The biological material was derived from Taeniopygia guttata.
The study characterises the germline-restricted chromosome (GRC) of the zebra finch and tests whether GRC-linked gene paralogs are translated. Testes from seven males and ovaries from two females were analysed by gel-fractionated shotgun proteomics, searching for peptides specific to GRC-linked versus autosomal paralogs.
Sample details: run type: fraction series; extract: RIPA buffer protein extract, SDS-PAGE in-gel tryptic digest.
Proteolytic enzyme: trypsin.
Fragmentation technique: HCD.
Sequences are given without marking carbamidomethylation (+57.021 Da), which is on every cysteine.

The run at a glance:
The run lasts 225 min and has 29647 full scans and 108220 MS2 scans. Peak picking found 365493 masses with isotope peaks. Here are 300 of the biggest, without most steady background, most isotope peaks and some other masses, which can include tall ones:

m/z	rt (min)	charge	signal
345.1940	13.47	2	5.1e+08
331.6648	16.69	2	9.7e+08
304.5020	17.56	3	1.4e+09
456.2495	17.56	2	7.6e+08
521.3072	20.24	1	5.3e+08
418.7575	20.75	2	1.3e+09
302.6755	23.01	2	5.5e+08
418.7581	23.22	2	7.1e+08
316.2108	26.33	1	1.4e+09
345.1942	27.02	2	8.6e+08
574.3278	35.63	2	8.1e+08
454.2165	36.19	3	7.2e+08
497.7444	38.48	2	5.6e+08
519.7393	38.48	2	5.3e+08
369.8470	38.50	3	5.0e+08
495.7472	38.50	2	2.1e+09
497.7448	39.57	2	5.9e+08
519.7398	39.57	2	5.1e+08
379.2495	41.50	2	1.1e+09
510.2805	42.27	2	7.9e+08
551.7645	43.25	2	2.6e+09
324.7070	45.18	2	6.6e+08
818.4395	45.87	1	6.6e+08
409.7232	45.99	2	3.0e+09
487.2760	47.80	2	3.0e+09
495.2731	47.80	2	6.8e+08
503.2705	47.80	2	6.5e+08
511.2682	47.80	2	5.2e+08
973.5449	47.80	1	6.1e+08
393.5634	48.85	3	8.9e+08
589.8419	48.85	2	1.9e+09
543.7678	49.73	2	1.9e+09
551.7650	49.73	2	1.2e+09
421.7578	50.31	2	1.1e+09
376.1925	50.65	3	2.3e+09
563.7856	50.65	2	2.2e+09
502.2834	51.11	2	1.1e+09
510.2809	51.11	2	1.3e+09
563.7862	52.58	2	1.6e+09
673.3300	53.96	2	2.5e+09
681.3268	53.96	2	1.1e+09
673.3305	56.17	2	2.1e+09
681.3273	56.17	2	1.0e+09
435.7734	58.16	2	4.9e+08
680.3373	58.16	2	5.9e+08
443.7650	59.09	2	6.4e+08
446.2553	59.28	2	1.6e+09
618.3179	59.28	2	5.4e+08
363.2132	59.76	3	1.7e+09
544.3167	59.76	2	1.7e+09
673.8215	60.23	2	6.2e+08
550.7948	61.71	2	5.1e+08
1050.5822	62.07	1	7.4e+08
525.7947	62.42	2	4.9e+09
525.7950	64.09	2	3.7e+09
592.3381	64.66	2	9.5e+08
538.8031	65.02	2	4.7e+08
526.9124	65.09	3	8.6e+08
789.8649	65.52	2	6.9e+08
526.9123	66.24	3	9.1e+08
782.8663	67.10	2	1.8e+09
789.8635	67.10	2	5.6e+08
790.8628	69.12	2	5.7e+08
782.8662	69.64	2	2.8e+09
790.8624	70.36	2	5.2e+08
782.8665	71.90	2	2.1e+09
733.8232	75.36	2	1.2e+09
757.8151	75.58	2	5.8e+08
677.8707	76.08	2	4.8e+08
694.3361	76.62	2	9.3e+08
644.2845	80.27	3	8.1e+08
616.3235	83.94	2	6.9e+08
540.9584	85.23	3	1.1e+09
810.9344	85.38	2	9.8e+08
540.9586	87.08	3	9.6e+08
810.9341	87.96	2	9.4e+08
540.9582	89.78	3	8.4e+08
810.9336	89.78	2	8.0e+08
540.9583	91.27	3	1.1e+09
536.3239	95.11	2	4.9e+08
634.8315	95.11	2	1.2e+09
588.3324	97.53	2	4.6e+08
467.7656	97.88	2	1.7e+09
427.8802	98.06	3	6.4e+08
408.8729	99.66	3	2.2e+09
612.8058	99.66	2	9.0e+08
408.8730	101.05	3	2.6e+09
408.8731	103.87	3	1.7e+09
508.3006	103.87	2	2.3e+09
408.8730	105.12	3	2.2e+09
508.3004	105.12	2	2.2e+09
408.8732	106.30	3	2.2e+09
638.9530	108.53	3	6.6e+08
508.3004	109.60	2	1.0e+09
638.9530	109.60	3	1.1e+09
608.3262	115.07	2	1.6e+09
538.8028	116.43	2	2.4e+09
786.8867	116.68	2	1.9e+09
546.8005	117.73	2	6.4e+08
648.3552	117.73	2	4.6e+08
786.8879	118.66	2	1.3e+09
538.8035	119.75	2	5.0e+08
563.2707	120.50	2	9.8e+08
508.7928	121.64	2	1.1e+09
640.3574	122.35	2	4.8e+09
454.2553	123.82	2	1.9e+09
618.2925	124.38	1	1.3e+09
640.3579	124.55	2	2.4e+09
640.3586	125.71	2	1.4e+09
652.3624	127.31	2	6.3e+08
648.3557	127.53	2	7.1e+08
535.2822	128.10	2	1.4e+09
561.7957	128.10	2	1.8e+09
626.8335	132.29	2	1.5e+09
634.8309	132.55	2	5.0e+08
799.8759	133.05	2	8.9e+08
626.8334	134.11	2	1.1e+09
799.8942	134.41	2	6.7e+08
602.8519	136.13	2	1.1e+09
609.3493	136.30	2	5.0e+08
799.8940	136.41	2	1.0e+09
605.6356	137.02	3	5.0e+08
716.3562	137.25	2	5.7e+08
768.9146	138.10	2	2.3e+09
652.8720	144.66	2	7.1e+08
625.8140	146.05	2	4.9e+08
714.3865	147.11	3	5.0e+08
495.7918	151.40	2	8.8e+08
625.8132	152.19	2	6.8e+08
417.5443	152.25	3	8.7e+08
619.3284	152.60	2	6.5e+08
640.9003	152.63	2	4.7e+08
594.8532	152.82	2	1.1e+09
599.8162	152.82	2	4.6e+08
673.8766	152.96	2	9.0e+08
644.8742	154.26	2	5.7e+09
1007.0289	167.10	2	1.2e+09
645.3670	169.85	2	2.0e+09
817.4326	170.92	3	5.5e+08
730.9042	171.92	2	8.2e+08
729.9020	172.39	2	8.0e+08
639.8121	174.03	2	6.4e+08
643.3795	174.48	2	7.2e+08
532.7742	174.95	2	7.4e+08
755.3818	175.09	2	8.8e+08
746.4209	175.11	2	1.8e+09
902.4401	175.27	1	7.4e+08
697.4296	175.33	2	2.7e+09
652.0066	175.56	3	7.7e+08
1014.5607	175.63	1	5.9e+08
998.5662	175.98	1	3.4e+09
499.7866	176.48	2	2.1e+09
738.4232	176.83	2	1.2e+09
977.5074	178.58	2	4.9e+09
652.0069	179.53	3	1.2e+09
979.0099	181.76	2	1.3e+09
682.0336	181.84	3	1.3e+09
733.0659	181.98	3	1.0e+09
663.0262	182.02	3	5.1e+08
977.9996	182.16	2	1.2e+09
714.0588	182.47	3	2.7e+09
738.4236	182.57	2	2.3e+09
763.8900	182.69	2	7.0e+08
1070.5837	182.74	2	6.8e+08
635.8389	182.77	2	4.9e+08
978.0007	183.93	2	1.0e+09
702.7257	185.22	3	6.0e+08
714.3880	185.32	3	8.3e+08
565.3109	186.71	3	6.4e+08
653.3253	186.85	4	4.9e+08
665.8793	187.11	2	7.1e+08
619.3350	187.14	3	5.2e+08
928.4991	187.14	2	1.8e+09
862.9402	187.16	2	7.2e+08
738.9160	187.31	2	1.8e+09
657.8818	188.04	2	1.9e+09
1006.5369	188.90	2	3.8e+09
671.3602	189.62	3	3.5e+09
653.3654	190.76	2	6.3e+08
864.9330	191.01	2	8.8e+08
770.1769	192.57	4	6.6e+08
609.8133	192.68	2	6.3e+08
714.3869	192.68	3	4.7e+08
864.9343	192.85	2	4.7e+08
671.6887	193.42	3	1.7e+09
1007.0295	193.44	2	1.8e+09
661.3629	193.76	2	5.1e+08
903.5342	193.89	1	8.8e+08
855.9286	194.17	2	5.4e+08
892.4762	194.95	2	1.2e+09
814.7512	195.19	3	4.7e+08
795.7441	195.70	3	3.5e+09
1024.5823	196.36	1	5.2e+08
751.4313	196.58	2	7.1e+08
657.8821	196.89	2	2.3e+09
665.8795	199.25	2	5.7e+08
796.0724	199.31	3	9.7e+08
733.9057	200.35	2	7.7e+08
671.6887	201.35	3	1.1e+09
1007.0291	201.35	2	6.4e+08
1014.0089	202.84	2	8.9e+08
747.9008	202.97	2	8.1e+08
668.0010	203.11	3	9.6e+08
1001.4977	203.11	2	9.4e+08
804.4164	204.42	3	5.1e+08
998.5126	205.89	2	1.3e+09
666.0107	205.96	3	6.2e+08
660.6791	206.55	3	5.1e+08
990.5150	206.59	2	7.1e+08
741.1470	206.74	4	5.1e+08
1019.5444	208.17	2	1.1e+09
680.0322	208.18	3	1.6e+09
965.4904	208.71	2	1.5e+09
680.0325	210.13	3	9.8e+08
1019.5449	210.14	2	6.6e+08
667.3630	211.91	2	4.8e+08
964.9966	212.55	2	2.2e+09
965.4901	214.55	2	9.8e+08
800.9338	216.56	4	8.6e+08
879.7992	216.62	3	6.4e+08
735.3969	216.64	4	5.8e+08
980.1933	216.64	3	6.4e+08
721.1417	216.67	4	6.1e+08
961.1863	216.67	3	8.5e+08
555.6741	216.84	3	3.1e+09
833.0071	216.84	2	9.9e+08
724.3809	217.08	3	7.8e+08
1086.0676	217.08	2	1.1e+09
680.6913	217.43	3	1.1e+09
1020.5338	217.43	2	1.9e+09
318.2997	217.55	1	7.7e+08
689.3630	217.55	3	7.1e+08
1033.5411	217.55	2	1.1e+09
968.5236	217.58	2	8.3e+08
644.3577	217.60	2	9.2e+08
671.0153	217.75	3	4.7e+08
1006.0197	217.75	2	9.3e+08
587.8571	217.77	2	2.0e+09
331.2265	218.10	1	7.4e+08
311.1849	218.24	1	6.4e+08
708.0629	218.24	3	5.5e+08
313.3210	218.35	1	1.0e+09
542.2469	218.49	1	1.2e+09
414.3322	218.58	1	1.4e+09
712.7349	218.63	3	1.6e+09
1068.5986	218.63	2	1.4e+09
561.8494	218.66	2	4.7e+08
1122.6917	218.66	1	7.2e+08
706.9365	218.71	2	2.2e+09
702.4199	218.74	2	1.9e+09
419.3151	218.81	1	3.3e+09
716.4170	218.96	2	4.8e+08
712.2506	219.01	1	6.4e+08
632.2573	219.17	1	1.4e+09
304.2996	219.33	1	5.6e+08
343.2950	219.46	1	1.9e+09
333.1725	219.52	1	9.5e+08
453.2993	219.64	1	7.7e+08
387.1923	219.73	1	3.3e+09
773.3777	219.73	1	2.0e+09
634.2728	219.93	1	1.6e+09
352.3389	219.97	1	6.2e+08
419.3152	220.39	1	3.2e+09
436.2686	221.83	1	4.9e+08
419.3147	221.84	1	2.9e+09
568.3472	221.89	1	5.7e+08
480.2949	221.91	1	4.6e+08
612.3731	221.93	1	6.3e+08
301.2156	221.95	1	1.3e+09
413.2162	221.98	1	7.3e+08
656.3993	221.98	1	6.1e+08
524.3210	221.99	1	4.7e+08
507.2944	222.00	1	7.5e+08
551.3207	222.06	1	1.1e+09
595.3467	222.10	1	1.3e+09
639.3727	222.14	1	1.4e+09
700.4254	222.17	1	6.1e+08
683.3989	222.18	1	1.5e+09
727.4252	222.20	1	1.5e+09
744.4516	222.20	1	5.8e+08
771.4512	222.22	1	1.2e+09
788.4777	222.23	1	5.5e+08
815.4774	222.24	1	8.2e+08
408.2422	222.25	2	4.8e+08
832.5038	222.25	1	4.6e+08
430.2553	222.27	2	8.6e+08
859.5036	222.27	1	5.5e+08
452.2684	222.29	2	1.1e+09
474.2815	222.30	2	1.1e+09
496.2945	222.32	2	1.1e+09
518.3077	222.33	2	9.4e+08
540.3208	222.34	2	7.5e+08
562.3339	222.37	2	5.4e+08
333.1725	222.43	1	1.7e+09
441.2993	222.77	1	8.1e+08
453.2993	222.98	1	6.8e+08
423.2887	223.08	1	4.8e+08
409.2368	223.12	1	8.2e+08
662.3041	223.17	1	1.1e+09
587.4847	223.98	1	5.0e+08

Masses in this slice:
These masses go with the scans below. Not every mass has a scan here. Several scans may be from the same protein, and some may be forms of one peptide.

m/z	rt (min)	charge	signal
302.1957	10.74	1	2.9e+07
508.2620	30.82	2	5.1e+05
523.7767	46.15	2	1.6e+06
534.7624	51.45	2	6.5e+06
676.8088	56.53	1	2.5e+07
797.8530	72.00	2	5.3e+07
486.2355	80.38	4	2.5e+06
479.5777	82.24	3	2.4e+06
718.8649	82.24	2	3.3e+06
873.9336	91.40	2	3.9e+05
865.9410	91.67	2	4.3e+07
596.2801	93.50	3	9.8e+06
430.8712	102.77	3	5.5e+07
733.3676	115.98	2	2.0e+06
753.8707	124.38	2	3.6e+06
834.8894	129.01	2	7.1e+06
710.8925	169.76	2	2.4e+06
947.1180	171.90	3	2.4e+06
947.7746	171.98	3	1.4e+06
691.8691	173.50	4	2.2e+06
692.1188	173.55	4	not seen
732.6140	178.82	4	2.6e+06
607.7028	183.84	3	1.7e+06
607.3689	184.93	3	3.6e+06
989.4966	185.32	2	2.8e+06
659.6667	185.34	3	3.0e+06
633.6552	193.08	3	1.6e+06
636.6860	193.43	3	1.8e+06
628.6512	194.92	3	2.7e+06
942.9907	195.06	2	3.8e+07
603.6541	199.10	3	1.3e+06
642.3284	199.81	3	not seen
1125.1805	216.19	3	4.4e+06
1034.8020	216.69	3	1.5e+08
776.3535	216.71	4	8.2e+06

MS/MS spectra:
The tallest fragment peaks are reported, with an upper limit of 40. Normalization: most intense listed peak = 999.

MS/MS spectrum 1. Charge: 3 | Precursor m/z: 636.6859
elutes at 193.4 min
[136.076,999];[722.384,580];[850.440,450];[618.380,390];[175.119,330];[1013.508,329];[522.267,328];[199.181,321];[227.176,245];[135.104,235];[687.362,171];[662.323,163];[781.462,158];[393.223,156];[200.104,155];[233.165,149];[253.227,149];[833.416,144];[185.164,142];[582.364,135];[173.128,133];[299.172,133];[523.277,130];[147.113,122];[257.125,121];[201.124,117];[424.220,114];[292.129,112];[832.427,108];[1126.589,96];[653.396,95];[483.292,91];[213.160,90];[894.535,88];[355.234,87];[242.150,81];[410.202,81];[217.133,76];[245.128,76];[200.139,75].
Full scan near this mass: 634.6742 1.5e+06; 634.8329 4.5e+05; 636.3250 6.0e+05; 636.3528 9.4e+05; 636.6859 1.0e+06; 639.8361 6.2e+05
Peak annotations:
175.119,y1 +R
393.223,y3 +FA
522.267,y4 +E
722.384,y6 +SI
850.440,y7 +Q
1013.508,y8 +Y
1126.589,y9 +I
227.176,b2 +LL
355.234,b3 +Q
483.292,b4 +Q
582.364,b5 +V
653.396,b6 +A
781.462,b7 +Q
894.535,b8 +I
832.427,y7-H2O
833.416,y7-NH3
199.181,a2
173.128,int. SI-CO
200.104,int. AQ
201.124,int. SI
242.150,int. LQ
257.125,int. QQ
292.129,int. YQ
299.172,int. QVA
136.076,Imm-Y
Likeliest peptide: LLQQVAQIYQSIEFAR isolated at M+1
Conf.: confident

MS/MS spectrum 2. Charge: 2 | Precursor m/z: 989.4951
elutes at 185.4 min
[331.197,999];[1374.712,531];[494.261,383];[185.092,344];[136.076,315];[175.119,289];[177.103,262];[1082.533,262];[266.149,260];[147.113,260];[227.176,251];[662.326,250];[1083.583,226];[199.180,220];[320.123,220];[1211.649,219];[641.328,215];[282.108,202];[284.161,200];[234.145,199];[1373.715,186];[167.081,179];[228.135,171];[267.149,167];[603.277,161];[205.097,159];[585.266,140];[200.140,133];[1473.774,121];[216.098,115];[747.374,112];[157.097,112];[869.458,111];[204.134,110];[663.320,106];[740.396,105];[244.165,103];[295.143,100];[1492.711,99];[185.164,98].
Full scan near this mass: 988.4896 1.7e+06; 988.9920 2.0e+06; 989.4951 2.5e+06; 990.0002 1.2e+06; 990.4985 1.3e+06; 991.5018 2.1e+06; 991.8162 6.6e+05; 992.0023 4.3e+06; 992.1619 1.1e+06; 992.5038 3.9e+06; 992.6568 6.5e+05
Peak annotations:
147.113,y1 +K
234.145,y2 +S
331.197,y3 +P
494.261,y4 +Y
641.328,y5 +F
740.396,y6 +V
1083.583,y9 +TIQ(deam)
1211.649,y10 +Q
1374.712,y11 +Y
1473.774,y12 +V
205.097,b2 +GF
320.123,b3 +D
603.277,b6 +PSV
585.266,b6-H2O
177.103,a2
157.097,int. PS-CO
167.081,int. PS-H2O
185.092,int. PS
266.149,int. PSV-H2O
284.161,int. PSV
136.076,Imm-Y
Likeliest peptide: GFDPSVYQTIQ(deam)VFYPSK isolated at M+1
Conf.: likely
Other candidates: GFDPSVYQTIQVFYPSK isolated at M+2 (unlikely)
The extra dalton could be deamidation or an isotope peak.

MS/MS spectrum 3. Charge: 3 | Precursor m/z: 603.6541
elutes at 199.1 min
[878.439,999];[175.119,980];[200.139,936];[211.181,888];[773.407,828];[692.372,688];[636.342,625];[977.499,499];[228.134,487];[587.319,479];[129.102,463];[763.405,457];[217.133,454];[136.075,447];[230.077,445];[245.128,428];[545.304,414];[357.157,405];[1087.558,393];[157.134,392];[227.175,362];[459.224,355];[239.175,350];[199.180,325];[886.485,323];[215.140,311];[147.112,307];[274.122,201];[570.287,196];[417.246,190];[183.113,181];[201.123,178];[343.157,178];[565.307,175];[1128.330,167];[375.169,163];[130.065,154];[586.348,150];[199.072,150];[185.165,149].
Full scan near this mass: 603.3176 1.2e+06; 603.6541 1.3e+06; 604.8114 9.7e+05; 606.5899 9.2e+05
Peak annotations:
175.119,y1 +R
417.246,y3 +LE
545.304,y4 +Q
692.372,y5 +F
763.405,y6 +A
878.439,y7 +D
977.499,y8 +V
274.122,b2 +LC
375.169,b3 +T
587.319,b5 +LV
357.157,b3-H2O
459.224,int. PFVD
Likeliest peptide: LCTLVPFVDAFQLER isolated at M+1
Conf.: confident

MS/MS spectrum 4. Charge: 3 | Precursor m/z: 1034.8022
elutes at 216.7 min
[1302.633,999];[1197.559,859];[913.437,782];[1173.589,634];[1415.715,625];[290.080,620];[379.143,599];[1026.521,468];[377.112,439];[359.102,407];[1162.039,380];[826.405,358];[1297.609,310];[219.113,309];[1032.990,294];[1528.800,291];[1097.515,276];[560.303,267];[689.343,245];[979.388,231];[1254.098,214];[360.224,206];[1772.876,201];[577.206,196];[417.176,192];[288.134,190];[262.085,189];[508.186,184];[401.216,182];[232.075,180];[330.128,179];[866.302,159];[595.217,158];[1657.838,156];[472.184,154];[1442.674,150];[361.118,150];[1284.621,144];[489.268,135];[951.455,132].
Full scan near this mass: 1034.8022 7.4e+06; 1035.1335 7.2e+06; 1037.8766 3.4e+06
Peak annotations:
360.224,y3 +NVK
489.268,y4 +E
560.303,y5 +A
689.343,y6 +E
826.405,y7 +H
913.437,y8 +S
1026.521,y9 +L
1173.589,y10 +F
1302.633,y11 +E
1415.715,y12 +I
1528.800,y13 +L
1657.838,y14 +E
1772.876,y15 +D
951.455,y16^2 +E
1032.990,y17^2 +Y
1097.515,y18^2 +E
1162.039,y19^2 +E
1197.559,y20^2 +A
1254.098,y21^2 +I
1297.609,y22^2 +S
219.113,b2 +FA
379.143,b3 +C
508.186,b4 +E
595.217,b5 +S
1284.621,y11-H2O
577.206,b5-H2O
232.075,int. AC
262.085,int. CE-CO
290.080,int. CE
330.128,int. AEE
359.102,int. CES-H2O
361.118,int. ACE
377.112,int. CES
Likeliest peptide: FACESIAEEYEDELIEFLSHEAENVK isolated at M+1
Conf.: confident

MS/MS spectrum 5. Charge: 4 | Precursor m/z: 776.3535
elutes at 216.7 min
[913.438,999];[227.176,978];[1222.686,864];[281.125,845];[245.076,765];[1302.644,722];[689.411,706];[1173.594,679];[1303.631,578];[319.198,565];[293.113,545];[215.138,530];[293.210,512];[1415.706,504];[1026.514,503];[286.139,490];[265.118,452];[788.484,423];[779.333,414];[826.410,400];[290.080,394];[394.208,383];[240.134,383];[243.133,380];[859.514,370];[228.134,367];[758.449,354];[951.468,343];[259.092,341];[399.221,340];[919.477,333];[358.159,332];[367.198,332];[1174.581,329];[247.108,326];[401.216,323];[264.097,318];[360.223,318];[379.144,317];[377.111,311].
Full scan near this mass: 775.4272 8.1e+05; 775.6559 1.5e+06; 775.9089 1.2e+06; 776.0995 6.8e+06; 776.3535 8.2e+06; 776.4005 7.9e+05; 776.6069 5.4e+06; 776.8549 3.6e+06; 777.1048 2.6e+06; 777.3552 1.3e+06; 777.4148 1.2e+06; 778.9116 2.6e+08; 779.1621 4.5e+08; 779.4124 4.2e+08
Peak annotations:
360.223,y3 +NVK
826.410,y7
913.438,y8 +S
1026.514,y9 +L
1173.594,y10 +F
1302.644,y11 +E
1415.706,y12 +I
951.468,y16^2
379.144,b3 +FAC
779.333,b7
358.159,int. DEL
377.111,int. CES
Likeliest peptide: FACESIAEEYEDELIEFLSHEAENVK isolated at M+1
Conf.: probable

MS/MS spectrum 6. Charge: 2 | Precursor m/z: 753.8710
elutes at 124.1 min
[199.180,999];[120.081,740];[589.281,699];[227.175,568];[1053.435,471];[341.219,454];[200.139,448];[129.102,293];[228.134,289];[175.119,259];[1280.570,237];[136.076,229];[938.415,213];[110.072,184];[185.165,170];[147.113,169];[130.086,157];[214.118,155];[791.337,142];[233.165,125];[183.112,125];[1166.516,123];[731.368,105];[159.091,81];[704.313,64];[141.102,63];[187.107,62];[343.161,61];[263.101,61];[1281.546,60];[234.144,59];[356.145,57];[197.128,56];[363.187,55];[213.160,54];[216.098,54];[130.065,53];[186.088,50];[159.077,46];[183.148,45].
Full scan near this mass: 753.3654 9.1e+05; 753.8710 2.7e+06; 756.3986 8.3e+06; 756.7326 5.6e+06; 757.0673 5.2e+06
Peak annotations:
147.113,y1 +K
234.144,y2 +S
363.187,y3 +E
589.281,y5 +PE
704.313,y6 +D
791.337,y7 +S
938.415,y8 +F
1053.435,y9 +D
1166.516,y10 +I
1280.570,y11 +N
227.175,b2 +LI
341.219,b3 +N
129.102,y1-H2O
130.086,y1-NH3
199.180,a2
200.139,int. IN-CO
228.134,int. IN
263.101,int. DF
343.161,int. NID
356.145,int. PEE
120.081,Imm-F
Likeliest peptide: LINIDFSDPEESK
Conf.: confident

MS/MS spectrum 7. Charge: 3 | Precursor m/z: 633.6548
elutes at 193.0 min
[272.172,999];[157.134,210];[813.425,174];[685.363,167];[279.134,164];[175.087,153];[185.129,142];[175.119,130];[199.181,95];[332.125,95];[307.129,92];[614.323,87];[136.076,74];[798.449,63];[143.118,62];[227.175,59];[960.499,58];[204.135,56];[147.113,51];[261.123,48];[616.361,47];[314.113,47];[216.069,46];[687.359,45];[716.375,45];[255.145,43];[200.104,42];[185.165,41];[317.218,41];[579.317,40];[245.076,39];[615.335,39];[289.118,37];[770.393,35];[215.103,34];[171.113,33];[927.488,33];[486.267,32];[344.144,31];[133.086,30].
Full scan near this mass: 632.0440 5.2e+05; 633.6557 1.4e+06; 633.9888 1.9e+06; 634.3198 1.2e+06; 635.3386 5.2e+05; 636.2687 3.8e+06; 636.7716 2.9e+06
Peak annotations:
175.119,y1 +R
272.172,y2 +P
486.267,y4 +VD
614.323,y5 +Q
685.363,y6 +A
798.449,y7 +I
927.488,y8 +E
185.129,b2 +AL
770.393,b7
255.145,y2-NH3
157.134,a2
200.104,int. AQ
215.103,int. VD
245.076,int. DE
314.113,int. EW(ox)-H2O
332.125,int. EW(ox)
344.144,int. VDE
Likeliest peptide: ALVDELEW(ox)EIAQVDPR
Conf.: probable

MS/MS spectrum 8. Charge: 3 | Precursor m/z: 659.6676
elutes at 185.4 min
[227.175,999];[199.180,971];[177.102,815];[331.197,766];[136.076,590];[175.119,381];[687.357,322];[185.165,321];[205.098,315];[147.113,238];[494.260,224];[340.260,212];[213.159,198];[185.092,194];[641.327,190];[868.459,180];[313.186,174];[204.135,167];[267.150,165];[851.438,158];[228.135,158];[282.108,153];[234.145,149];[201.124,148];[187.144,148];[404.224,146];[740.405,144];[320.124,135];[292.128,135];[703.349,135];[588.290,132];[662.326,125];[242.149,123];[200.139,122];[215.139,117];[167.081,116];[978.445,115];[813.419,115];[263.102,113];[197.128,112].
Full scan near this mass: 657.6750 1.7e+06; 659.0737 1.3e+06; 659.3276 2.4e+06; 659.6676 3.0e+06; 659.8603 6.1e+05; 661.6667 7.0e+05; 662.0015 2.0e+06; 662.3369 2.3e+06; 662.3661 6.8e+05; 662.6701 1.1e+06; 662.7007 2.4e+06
Peak annotations:
147.113,y1 +K
234.145,y2 +S
331.197,y3 +P
494.260,y4 +Y
641.327,y5 +F
740.405,y6 +V
868.459,y7 +Q
687.357,y11^2
205.098,b2 +GF
320.124,b3 +D
313.186,y3-H2O
851.438,y7-NH3
177.102,a2
292.128,a3
167.081,int. PS-H2O
185.092,int. PS
187.144,int. TI-CO
197.128,int. TI-H2O
200.139,int. QV-CO
215.139,int. TI
228.135,int. QV
242.149,int. IQ
263.102,int. FD
136.076,Imm-Y
Likeliest peptide: GFDPSVYQTIQVFYPSK isolated at M+1
Conf.: confident

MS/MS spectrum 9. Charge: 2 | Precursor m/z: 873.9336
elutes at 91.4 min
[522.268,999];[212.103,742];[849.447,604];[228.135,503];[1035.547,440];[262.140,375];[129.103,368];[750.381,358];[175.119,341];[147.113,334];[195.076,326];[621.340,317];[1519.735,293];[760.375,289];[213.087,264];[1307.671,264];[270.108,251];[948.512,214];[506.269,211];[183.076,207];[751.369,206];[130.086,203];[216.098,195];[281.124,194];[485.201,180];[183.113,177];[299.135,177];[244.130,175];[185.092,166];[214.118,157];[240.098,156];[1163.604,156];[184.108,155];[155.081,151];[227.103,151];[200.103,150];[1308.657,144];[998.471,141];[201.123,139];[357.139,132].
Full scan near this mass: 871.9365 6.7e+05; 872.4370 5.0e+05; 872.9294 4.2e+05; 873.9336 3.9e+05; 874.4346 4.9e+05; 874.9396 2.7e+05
Peak annotations:
175.119,y1 +R
522.268,y4 +P(ox)YA
621.340,y5 +V
750.381,y6 +E
849.447,y7 +V
948.512,y8 +V
1035.547,y9 +S
1163.604,y10 +Q
1307.671,y12 +GS
1519.735,y14 +PD
760.375,y14^2
228.135,b2 +IN
751.369,y14-H2O^2
184.108,int. NP-CO
185.092,int. PD-CO
212.103,int. NP
213.087,int. PD
216.098,int. SQ
270.108,int. PDG
357.139,int. PDGS
485.201,int. PDGSQ
Likeliest peptide: INPDGSQSVVEVP(ox)YAR
Conf.: likely

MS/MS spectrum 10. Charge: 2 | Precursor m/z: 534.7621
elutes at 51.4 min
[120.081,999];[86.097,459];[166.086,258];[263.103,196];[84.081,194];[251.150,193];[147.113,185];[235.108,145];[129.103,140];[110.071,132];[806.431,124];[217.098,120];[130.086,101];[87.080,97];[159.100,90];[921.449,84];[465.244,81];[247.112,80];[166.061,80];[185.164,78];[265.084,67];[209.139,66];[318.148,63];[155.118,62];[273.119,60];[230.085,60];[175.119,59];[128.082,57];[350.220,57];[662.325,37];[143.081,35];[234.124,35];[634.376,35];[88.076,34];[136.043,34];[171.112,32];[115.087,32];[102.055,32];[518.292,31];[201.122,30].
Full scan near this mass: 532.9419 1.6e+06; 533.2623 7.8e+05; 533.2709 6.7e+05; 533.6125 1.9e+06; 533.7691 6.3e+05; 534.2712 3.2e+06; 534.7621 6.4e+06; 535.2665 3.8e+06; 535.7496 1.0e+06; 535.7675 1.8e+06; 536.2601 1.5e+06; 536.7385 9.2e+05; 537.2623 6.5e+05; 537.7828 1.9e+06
Peak annotations:
147.113,y1 +K
634.376,y6
806.431,y8 +GD
921.449,y9 +D
263.103,b2 +FD
129.103,y1-H2O
130.086,y1-NH3
235.108,a2
201.122,int. VT
84.081,Imm-K-NH3
86.097,Imm-L/I
120.081,Imm-F
Likeliest peptide: FDGDVTSSLK
Conf.: likely

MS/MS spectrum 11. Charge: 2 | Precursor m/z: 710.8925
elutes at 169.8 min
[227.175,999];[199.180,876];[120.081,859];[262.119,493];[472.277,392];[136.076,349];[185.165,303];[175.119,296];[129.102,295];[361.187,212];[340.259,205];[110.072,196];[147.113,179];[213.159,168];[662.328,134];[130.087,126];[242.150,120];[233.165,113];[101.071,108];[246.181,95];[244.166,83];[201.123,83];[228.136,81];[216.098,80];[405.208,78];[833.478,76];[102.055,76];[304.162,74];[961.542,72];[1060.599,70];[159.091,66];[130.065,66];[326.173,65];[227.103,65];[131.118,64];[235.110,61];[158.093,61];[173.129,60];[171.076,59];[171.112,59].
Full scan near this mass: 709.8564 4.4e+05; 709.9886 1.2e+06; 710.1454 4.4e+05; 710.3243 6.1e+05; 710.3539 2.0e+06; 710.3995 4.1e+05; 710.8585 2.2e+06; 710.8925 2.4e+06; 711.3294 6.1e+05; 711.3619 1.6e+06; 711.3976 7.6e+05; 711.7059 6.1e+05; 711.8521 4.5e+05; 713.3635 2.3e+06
Peak annotations:
147.113,y1 +K
246.181,y2 +V
472.277,y4 +PE
833.478,y7 +YVV
961.542,y8 +Q
1060.599,y9 +V
262.119,b2 +FN
361.187,b3 +V
129.102,y1-H2O
130.087,y1-NH3
326.173,int. VPE
101.071,Imm-Q
102.055,Imm-E
120.081,Imm-F
136.076,Imm-Y
Likeliest peptide: FNVVQYVVPEVK
Conf.: confident

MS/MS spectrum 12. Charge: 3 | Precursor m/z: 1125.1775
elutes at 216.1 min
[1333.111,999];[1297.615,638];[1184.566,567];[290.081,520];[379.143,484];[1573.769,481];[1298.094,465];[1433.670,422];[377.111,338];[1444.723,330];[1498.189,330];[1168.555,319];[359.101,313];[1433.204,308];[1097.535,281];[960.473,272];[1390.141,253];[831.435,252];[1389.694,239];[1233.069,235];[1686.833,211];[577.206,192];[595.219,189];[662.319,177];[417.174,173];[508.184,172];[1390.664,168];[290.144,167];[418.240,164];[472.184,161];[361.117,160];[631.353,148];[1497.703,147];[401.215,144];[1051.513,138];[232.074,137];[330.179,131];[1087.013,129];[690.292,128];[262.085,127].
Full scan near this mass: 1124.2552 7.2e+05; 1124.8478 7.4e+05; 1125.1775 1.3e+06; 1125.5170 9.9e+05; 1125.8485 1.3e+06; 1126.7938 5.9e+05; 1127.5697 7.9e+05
Peak annotations:
290.144,y2 +DR
418.240,y3 +K
631.353,y5 +NV
831.435,y7 +AE
960.473,y8 +E
1097.535,y9 +H
1184.566,y10 +S
1444.723,y12 +FL
1573.769,y13 +E
1686.833,y14 +I
1087.013,y18^2
1168.555,y19^2 +Y
1233.069,y20^2 +E
1297.615,y21^2 +E
1333.111,y22^2 +A
1497.703,y25^2 +ESI
379.143,b3 +FAC
508.184,b4 +E
595.219,b5 +S
401.215,y3-NH3
577.206,b5-H2O
690.292,b6-H2O
232.074,int. AC
262.085,int. CE-CO
290.081,int. CE
359.101,int. CES-H2O
361.117,int. ACE
377.111,int. CES
Likeliest peptide: FACESIAEEYEDELIEFLSHEAENVKDR isolated at M+1
Conf.: confident

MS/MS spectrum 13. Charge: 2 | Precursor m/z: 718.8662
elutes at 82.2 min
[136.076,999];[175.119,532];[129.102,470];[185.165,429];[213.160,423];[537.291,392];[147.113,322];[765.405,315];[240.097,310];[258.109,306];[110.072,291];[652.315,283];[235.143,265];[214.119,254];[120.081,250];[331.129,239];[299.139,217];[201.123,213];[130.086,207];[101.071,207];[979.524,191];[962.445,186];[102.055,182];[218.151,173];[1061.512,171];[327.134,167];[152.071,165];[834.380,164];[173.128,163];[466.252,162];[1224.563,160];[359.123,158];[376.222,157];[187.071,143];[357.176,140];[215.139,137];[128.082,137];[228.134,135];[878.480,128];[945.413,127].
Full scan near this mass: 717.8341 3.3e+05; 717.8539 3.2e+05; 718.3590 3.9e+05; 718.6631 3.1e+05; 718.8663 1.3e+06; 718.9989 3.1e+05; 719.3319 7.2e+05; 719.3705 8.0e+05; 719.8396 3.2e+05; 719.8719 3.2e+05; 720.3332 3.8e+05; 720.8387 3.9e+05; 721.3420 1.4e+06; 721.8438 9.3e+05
Peak annotations:
147.113,y1 +K
218.151,y2 +A
834.380,y8
962.445,y9 +Q
1061.512,y10 +V
1224.563,y11 +Y
213.160,b2 +VL
376.222,b3 +Y
129.102,y1-H2O
130.086,y1-NH3
201.123,y2-NH3
945.413,y9-NH3
185.165,a2
258.109,int. ADA
101.071,Imm-Q
136.076,Imm-Y
Likeliest peptide: VLYVQDSLDADAK
Conf.: confident

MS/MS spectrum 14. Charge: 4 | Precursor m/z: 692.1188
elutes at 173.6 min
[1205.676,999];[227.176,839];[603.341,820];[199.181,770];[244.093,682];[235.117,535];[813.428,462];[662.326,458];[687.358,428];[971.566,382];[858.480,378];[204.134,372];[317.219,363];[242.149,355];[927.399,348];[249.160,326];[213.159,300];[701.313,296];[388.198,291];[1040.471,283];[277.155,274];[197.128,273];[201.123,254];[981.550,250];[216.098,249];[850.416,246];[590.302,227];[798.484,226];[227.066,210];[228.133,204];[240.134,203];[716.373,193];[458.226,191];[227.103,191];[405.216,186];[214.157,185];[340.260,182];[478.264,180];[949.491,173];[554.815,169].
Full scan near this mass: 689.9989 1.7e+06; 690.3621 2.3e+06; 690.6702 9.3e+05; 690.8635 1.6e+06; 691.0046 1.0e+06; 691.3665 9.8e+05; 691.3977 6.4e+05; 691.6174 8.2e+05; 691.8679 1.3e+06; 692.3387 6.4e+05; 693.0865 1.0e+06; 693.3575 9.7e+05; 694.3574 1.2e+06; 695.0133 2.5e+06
Peak annotations:
858.480,y7
971.566,y8 +L
554.815,y9^2 +H
1205.676,y10 +P
603.341,y10^2
244.093,b2 +DQ
701.313,b6
927.399,b8 +PE
227.066,b2-NH3
216.098,a2
405.216,int. QLY
458.226,int. AEKE
590.302,int. PHLQN
Likeliest peptide: DQAEKEPELQLYIPHLQNNTILR isolated at M+3
Conf.: probable

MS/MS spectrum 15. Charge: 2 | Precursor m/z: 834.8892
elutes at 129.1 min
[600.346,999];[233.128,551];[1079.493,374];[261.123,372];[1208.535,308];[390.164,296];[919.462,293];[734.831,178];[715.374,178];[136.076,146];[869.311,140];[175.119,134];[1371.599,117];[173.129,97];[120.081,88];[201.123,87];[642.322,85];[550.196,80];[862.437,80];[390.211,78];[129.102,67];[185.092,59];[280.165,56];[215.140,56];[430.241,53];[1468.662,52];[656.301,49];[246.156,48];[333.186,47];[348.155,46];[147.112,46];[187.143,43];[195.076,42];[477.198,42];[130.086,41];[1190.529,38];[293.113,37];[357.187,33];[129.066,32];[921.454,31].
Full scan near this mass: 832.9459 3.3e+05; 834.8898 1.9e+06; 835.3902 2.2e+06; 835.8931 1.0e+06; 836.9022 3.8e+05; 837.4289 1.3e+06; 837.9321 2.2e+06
Peak annotations:
175.119,y1 +R
246.156,y2 +A
333.186,y3 +S
390.211,y4 +G
600.346,y6 +PL
715.374,y7 +D
862.437,y8 +F
919.462,y9 +G
1079.493,y10 +C
1208.535,y11 +E
1371.599,y12 +Y
1468.662,y13 +P
734.831,y13^2
201.123,b2 +LS
1190.529,y11-H2O
280.165,b3-H2O
173.129,a2
185.092,int. SP
233.128,int. PY-CO
261.123,int. PY
293.113,int. YE
348.155,int. SPY
390.164,int. PYE
477.198,int. SPYE
550.196,int. PYEC
120.081,Imm-F
136.076,Imm-Y
Likeliest peptide: LSPYECGFDPLGSAR
Conf.: confident

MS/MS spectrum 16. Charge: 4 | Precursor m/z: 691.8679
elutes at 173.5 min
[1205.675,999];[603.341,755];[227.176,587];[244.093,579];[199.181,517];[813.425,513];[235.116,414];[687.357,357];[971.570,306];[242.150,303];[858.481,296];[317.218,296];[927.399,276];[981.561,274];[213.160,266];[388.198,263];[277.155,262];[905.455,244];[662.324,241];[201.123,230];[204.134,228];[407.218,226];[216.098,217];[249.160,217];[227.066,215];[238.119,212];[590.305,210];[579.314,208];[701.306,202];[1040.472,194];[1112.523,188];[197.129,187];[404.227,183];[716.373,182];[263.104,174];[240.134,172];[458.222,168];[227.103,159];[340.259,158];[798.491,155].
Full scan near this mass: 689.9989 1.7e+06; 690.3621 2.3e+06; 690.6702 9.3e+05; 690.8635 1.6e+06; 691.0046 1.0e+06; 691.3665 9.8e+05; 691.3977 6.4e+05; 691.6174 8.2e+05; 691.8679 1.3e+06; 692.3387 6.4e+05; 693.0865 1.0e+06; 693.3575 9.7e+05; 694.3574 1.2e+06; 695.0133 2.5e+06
Peak annotations:
858.481,y7
971.570,y8 +L
1205.675,y10 +PH
603.341,y10^2
244.093,b2 +DQ
701.306,b6
927.399,b8 +PE
1040.472,b9 +L
716.373,b18^3
227.066,b2-NH3
216.098,a2
458.222,int. AEKE
590.305,int. PHLQN
Likeliest peptide: DQAEKEPELQLYIPHLQNNTILR isolated at M+2
Conf.: probable

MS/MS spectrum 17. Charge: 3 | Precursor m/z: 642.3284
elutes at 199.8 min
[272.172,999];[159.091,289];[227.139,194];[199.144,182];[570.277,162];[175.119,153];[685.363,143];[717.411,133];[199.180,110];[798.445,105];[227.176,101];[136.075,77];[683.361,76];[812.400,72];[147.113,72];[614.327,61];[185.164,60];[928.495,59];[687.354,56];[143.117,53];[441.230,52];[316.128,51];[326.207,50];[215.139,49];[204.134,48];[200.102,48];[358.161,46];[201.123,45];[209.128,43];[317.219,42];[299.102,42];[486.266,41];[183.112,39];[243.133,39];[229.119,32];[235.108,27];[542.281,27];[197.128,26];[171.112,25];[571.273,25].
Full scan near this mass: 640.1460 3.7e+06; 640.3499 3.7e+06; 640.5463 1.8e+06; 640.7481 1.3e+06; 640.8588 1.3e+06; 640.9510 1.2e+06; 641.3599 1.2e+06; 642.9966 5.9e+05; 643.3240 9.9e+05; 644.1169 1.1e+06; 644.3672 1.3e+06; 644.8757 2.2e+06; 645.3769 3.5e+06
Against scan 7, this peptide measures about 26.02 Da heavier. Recurring here: that scan's y1, y2, y4, y5, y6 and y7.
Peak annotations:
175.119,y1 +R
272.172,y2 +P
486.266,y4 +VD
614.327,y5 +Q
685.363,y6 +A
798.445,y7 +I
227.139,b2 +(ac)-AL
326.207,b3 +V
441.230,b4 +D
570.277,b5 +E
683.361,b6 +L
812.400,b7 +E
209.128,b2-H2O
199.144,a2
542.281,a5
200.102,int. AQ
215.139,int. EL-CO
243.133,int. EL
316.128,int. EW
358.161,int. DEL
159.091,Imm-W
Likeliest peptide: (ac)-ALVDELEWEIAQVDPR
Conf.: probable

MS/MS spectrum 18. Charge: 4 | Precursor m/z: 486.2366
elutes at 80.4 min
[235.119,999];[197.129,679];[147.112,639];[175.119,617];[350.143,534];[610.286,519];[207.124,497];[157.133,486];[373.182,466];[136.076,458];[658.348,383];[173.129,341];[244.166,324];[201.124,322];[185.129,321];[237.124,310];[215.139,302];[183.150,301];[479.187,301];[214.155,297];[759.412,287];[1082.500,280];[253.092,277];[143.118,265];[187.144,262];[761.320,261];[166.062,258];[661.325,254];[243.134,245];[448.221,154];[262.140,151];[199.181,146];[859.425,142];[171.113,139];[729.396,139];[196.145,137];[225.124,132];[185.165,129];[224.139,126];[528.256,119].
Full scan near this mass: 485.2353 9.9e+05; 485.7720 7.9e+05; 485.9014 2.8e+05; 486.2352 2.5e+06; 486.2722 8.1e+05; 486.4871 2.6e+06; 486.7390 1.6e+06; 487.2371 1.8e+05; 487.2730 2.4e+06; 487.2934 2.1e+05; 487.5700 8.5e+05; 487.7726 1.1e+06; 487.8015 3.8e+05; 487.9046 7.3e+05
Peak annotations:
610.286,y5
373.182,b3 +RTD
761.320,b6 +LCD
1082.500,b9 +HAL
243.134,y2-H2O
Likeliest peptide: RTDLCDHALHIPHDEL
Conf.: probable

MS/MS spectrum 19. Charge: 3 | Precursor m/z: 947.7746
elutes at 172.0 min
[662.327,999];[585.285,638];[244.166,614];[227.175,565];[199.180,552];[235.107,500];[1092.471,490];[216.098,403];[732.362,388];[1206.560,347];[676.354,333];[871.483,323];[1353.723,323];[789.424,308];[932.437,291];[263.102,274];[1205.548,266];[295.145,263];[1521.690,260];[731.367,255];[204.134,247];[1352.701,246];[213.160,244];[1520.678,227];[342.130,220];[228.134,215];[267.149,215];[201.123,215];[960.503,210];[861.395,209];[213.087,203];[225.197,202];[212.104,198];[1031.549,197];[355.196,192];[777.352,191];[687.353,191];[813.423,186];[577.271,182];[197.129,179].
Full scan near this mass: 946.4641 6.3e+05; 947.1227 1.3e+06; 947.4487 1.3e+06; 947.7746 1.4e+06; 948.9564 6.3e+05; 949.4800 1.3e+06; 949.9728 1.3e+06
Peak annotations:
244.166,y2 +PK
585.285,y5 +PDE
732.362,y6 +F
861.395,y7 +E
932.437,y8 +A
1092.471,y9 +C
1205.548,y10 +L
577.271,b4
676.354,b5 +V
789.424,b6 +L
1521.690,b13
355.196,y3-H2O
342.130,int. PDE
1206.560,y10 isotope
Likeliest peptide: LYYHVLGTN(deam)QSEDILCAEFPDEPK isolated at M+2
Conf.: likely
Other candidates: LYYHVLGTNQ(deam)SEDILCAEFPDEPK isolated at M+2 (unlikely)

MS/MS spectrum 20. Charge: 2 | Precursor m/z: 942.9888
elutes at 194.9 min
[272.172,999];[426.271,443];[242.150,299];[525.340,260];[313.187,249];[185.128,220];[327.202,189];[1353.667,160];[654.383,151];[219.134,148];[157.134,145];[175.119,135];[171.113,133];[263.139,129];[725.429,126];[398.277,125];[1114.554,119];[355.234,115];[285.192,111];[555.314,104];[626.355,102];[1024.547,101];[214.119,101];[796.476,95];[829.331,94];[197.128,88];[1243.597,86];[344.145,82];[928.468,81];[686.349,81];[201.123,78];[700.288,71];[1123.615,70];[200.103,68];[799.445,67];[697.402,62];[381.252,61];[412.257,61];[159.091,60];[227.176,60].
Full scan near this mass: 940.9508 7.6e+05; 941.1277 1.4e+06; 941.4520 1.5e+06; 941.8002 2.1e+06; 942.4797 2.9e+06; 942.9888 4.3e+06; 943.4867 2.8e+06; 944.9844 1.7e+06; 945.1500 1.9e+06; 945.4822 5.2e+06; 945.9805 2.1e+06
Peak annotations: no assignments
Likeliest peptide: none found

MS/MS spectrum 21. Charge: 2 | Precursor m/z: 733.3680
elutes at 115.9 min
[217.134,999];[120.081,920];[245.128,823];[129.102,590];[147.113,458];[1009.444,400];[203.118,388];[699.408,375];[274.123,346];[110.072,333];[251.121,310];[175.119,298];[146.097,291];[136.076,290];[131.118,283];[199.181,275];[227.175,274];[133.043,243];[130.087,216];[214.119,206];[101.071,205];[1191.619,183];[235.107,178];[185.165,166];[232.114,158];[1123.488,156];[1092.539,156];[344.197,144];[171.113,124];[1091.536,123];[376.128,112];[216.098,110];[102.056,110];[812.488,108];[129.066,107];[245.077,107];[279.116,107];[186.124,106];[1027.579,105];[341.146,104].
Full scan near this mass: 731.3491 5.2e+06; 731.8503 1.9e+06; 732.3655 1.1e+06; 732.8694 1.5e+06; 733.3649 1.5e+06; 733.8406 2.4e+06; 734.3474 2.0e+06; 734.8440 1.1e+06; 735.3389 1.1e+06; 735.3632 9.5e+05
Peak annotations:
147.113,y1 +K
699.408,y6
812.488,y7 +L
1027.579,y9 +SQ
279.116,b2 +FM
129.102,y1-H2O
130.087,y1-NH3
251.121,a2
341.146,int. PNE
376.128,int. CSQ
101.071,Imm-Q
102.056,Imm-E
120.081,Imm-F
133.043,Imm-C(cam)
Likeliest peptide: FMCSQLPNEVLK
Conf.: likely

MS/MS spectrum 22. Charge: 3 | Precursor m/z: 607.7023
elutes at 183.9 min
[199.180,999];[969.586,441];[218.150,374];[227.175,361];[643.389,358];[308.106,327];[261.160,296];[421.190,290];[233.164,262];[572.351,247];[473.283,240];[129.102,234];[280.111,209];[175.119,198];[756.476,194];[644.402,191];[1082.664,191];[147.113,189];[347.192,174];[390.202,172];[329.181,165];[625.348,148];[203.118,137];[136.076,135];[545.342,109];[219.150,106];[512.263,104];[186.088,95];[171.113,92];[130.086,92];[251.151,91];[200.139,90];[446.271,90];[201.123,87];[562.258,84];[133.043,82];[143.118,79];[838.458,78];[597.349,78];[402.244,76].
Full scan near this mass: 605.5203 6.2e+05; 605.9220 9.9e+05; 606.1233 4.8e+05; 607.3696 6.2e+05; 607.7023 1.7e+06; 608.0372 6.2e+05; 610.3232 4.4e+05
Peak annotations:
175.119,y1 +R
402.244,y3 +NI
473.283,y4 +A
572.351,y5 +V
643.389,y6 +A
756.476,y7 +L
969.586,y10 +GGV
1082.664,y11 +L
227.175,b2 +LI
199.180,a2
143.118,int. LG-CO
171.113,int. LG
186.088,int. AN
233.164,int. IF-CO
251.151,int. HL
261.160,int. IF
512.263,int. FVQH
Likeliest peptide: LIFVQHLGGVLAVANIR isolated at M+1
Conf.: confident

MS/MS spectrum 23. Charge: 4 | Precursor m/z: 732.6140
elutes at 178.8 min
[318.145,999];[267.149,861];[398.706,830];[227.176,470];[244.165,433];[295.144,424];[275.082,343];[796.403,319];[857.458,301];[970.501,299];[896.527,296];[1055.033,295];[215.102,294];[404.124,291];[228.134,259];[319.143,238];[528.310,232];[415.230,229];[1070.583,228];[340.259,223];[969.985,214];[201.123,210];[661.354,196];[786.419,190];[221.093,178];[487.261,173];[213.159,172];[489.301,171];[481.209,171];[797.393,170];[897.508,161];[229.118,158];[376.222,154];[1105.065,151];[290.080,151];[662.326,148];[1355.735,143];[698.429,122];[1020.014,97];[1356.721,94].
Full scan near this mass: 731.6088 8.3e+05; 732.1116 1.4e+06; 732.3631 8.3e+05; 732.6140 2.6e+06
Peak annotations: no assignments
Likeliest peptide: none found

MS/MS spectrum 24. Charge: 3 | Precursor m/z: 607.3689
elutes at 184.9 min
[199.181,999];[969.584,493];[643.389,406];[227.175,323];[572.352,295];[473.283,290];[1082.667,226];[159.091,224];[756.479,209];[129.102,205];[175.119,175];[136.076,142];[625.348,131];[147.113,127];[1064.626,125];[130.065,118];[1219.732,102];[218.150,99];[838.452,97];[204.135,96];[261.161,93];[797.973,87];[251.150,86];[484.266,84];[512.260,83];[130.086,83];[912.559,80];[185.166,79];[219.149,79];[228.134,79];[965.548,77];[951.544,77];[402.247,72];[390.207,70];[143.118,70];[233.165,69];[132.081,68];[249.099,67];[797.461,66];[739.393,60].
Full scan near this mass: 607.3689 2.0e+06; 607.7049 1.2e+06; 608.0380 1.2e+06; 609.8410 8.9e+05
Peak annotations:
175.119,y1 +R
402.247,y3 +NI
473.283,y4 +A
572.352,y5 +V
643.389,y6 +A
756.479,y7 +L
912.559,y9 +GV
969.584,y10 +G
1082.667,y11 +L
1219.732,y12 +H
797.461,y15^2 +FVQ
227.175,b2 +LI
965.548,b9
1064.626,b10 +V
199.181,a2
228.134,int. VQ
233.165,int. IF-CO
251.150,int. HL
261.161,int. IF
512.260,int. FVQH
Likeliest peptide: LIFVQHLGGVLAVANIR
Conf.: confident

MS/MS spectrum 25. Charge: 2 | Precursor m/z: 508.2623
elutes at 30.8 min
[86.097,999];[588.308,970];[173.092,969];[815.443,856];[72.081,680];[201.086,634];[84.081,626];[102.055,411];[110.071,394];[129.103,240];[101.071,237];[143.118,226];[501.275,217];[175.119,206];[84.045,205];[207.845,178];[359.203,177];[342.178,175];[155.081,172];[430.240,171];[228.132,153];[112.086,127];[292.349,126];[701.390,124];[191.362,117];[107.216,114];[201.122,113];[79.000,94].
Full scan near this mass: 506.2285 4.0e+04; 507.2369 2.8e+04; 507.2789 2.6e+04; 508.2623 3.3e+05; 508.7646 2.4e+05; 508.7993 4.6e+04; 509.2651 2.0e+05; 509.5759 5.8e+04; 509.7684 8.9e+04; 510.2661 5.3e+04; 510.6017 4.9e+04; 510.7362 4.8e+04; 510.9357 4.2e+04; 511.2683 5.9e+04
Peak annotations:
175.119,y1 +R
359.203,y3 +PS
430.240,y4 +A
501.275,y5 +A
588.308,y6 +S
701.390,y7 +L
201.086,b2 +AE
342.178,y3-NH3
173.092,a2
201.122,int. LS
228.132,int. GGL
84.045,Imm-E-H2O
86.097,Imm-L/I
102.055,Imm-E
112.086,Imm-R-NH3
Likeliest peptide: AEGGLSAAPSR
Conf.: confident

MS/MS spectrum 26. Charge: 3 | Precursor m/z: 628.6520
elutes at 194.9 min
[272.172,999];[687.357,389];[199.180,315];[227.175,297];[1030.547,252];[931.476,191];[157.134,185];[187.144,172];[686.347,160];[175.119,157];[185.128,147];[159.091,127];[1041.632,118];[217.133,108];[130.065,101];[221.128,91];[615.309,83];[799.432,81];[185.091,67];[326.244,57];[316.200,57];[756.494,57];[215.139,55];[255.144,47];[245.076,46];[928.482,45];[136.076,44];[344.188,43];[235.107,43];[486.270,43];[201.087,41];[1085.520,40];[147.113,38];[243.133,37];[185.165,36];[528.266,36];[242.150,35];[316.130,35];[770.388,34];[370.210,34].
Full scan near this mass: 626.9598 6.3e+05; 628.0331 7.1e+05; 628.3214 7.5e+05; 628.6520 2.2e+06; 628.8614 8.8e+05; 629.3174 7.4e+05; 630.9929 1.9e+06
Relative to scan 7, this peptide measures about 15.01 Da lighter. Shared peaks include that scan's b2, b7, y1, y2 and y4.
Peak annotations:
175.119,y1 +R
272.172,y2 +P
486.270,y4 +VD
615.309,y5 +Q(deam)
686.347,y6 +A
799.432,y7 +I
185.128,b2 +AL
528.266,b5 +VDE
770.388,b7 +LE
1085.520,b9 +WE
255.144,y2-NH3
157.134,a2
201.087,int. AQ(deam)
215.139,int. EL-CO
243.133,int. EL
245.076,int. DE
316.130,int. EW
159.091,Imm-W
Likeliest peptide: ALVDELEWEIAQ(deam)VDPR
Conf.: confident

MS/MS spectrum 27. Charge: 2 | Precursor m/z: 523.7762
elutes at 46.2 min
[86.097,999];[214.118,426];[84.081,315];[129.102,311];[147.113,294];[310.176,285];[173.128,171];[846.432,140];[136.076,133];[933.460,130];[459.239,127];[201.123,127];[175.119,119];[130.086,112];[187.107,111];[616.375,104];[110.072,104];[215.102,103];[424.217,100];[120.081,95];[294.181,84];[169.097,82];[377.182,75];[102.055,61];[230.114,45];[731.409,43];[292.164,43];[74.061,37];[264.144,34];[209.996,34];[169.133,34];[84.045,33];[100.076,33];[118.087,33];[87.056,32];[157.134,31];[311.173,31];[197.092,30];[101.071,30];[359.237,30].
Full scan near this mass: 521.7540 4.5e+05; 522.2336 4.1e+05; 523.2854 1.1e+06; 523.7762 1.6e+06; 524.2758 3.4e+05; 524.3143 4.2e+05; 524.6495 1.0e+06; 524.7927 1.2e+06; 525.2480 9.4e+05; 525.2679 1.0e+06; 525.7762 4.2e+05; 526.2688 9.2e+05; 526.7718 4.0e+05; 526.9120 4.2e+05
Peak annotations:
175.119,y1 +R
359.237,y3 +AL
616.375,y6 +GTV
731.409,y7 +D
846.432,y8 +D
933.460,y9 +S
201.123,b2 +LS
173.128,a2
74.061,Imm-T
86.097,Imm-L/I
Likeliest peptide: LSDDGTVALR
Conf.: confident

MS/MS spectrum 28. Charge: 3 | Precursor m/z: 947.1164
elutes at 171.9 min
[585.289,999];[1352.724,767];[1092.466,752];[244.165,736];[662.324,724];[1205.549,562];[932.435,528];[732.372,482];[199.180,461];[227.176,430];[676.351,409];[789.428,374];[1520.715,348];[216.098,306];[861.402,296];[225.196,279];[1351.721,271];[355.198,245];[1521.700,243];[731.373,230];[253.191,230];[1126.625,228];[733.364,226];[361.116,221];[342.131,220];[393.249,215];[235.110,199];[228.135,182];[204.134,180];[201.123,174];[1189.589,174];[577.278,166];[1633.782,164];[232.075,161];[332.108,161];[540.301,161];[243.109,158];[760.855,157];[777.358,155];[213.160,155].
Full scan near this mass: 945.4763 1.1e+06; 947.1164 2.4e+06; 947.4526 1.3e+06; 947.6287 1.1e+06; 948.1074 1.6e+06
Peak annotations:
244.165,y2 +PK
585.289,y5 +PDE
861.402,y7 +EF
932.435,y8 +A
1092.466,y9 +C
1205.549,y10 +L
577.278,b4
676.351,b5 +V
789.428,b6 +L
1189.589,b10
1520.715,b13 +SED
760.855,b13^2
1633.782,b14 +I
355.198,y3-H2O
199.180,int. IL-CO
213.160,int. VL
216.098,int. TN
227.176,int. IL
232.075,int. CA
243.109,int. NQ
332.108,int. SED
342.131,int. PDE
361.116,int. CAE
Likeliest peptide: LYYHVLGTNQSEDILCAEFPDEPK isolated at M+1
Conf.: probable

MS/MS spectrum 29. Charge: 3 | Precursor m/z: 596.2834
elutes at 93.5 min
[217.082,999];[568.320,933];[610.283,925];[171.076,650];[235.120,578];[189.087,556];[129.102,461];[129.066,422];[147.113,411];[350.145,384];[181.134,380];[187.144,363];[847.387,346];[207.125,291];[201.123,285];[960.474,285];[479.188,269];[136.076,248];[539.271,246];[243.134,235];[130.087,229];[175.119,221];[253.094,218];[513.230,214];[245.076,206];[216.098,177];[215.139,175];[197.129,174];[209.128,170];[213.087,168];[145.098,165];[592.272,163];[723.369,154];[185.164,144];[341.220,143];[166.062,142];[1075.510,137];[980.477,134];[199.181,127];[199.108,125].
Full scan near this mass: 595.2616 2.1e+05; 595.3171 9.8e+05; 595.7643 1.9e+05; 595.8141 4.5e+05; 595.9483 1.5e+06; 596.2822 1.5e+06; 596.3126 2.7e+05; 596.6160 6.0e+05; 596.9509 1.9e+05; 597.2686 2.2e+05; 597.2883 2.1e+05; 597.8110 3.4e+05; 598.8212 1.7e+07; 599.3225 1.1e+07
Peak annotations:
513.230,y4
610.283,y5 +P
723.369,y6 +I
217.082,b2 +TD
243.134,y2-H2O
592.272,y5-H2O
189.087,a2
350.145,int. PHD
479.188,int. PHDE
Likeliest peptide: TDLCDHALHIPHDEL isolated at M+1
Conf.: probable

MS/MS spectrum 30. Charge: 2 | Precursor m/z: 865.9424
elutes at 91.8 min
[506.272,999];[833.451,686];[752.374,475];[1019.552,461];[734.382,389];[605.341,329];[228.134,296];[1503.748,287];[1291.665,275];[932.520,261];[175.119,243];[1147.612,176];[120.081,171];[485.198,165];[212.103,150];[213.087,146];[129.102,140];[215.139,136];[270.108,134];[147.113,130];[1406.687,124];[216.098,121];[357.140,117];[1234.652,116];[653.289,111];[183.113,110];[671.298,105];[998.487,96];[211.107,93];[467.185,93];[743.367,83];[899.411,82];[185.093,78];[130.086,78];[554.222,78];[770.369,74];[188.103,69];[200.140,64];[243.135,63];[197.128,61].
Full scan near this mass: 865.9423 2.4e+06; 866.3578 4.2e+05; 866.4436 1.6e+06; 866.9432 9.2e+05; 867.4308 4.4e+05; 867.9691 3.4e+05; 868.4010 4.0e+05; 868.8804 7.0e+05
Peak annotations:
175.119,y1 +R
506.272,y4 +PYA
605.341,y5 +V
734.382,y6 +E
833.451,y7 +V
932.520,y8 +V
1019.552,y9 +S
1147.612,y10 +Q
1234.652,y11 +S
1291.665,y12 +G
1406.687,y13 +D
1503.748,y14 +P
752.374,y14^2
228.134,b2 +IN
743.367,y14-H2O^2
211.107,b2-NH3
200.140,a2
185.093,int. PD-CO
188.103,int. SQ-CO
197.128,int. VP
212.103,int. NP
213.087,int. PD
216.098,int. SQ
270.108,int. PDG
357.140,int. PDGS
485.198,int. PDGSQ
Likeliest peptide: INPDGSQSVVEVPYAR
Conf.: confident

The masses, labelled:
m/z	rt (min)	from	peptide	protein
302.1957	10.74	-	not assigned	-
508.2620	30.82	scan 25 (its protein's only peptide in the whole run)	AEGGLSAAPSR	AP3S2 (rests on one peptide)
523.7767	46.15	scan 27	LSDDGTVALR	PREP
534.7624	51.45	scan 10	FDGDVTSSLK (uncertain)	CNPY2, if the peptide is right
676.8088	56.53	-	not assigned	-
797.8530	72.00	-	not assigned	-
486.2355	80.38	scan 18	RTDLCDHALHIPHDEL	CNPY2
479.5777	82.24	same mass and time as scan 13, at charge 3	VLYVQDSLDADAK	PREP
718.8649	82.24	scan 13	VLYVQDSLDADAK	PREP
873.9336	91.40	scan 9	INPDGSQSVVEVP(ox)YAR (uncertain)	CNPY2, if the peptide is right
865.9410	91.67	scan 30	INPDGSQSVVEVPYAR	CNPY2
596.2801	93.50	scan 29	TDLCDHALHIPHDEL isolated at M+1	CNPY2
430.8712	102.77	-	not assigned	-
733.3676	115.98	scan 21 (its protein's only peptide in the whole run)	FMCSQLPNEVLK (uncertain)	EHD4, if the peptide is right (rests on one peptide)
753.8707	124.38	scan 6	LINIDFSDPEESK	PREP
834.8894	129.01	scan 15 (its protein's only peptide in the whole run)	LSPYECGFDPLGSAR	ND3 (rests on one peptide)
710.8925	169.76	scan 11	FNVVQYVVPEVK	EIF3A
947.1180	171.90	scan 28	LYYHVLGTNQSEDILCAEFPDEPK isolated at M+1	PREP
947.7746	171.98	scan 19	LYYHVLGTN(deam)QSEDILCAEFPDEPK isolated at M+2 (uncertain)	PREP
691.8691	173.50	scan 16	DQAEKEPELQLYIPHLQNNTILR isolated at M+2	EIF3A
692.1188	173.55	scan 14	DQAEKEPELQLYIPHLQNNTILR isolated at M+3	EIF3A
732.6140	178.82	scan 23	not assigned	-
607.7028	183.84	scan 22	LIFVQHLGGVLAVANIR isolated at M+1	PREP
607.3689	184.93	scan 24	LIFVQHLGGVLAVANIR	PREP
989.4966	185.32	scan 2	GFDPSVYQTIQ(deam)VFYPSK isolated at M+1 (uncertain)	PREP
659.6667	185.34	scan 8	GFDPSVYQTIQVFYPSK isolated at M+1	PREP
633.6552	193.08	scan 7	ALVDELEW(ox)EIAQVDPR	CNPY2
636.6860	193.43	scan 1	LLQQVAQIYQSIEFAR isolated at M+1	EIF3A
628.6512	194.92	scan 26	ALVDELEWEIAQ(deam)VDPR	CNPY2
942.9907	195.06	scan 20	not assigned	-
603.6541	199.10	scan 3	LCTLVPFVDAFQLER isolated at M+1	EIF3A
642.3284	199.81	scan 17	(ac)-ALVDELEWEIAQVDPR	CNPY2
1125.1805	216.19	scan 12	FACESIAEEYEDELIEFLSHEAENVKDR isolated at M+1	CNPY2
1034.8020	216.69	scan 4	FACESIAEEYEDELIEFLSHEAENVK isolated at M+1	CNPY2
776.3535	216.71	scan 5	FACESIAEEYEDELIEFLSHEAENVK isolated at M+1	CNPY2

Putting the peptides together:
- Scans 1, 3, 11, 14 and 16: 4 peptides of Eukaryotic translation initiation factor 3 subunit A (EIF3A, H0ZLH2). These scans cover residues 377-388 and 416-469 of its 1374 residues.
- Scans 2, 6, 8, 13, 19, 22, 24, 27 and 28: 6 peptides of Prolyl endopeptidase (PREP, H0ZPP8). These scans cover residues 178-190, 198-207, 289-312, 392-404, 508-524 and 568-584 of its 789 residues.
- Scans 4, 5, 7, 12, 17, 18, 26, 29 and 30: 6 peptides of Saposin B-type domain-containing protein (CNPY2, A0A674G7R3). These scans cover residues 324-339, 349-364, 424-451 and 456-471 of its 471 residues. Scans 9 and 10 may belong here too.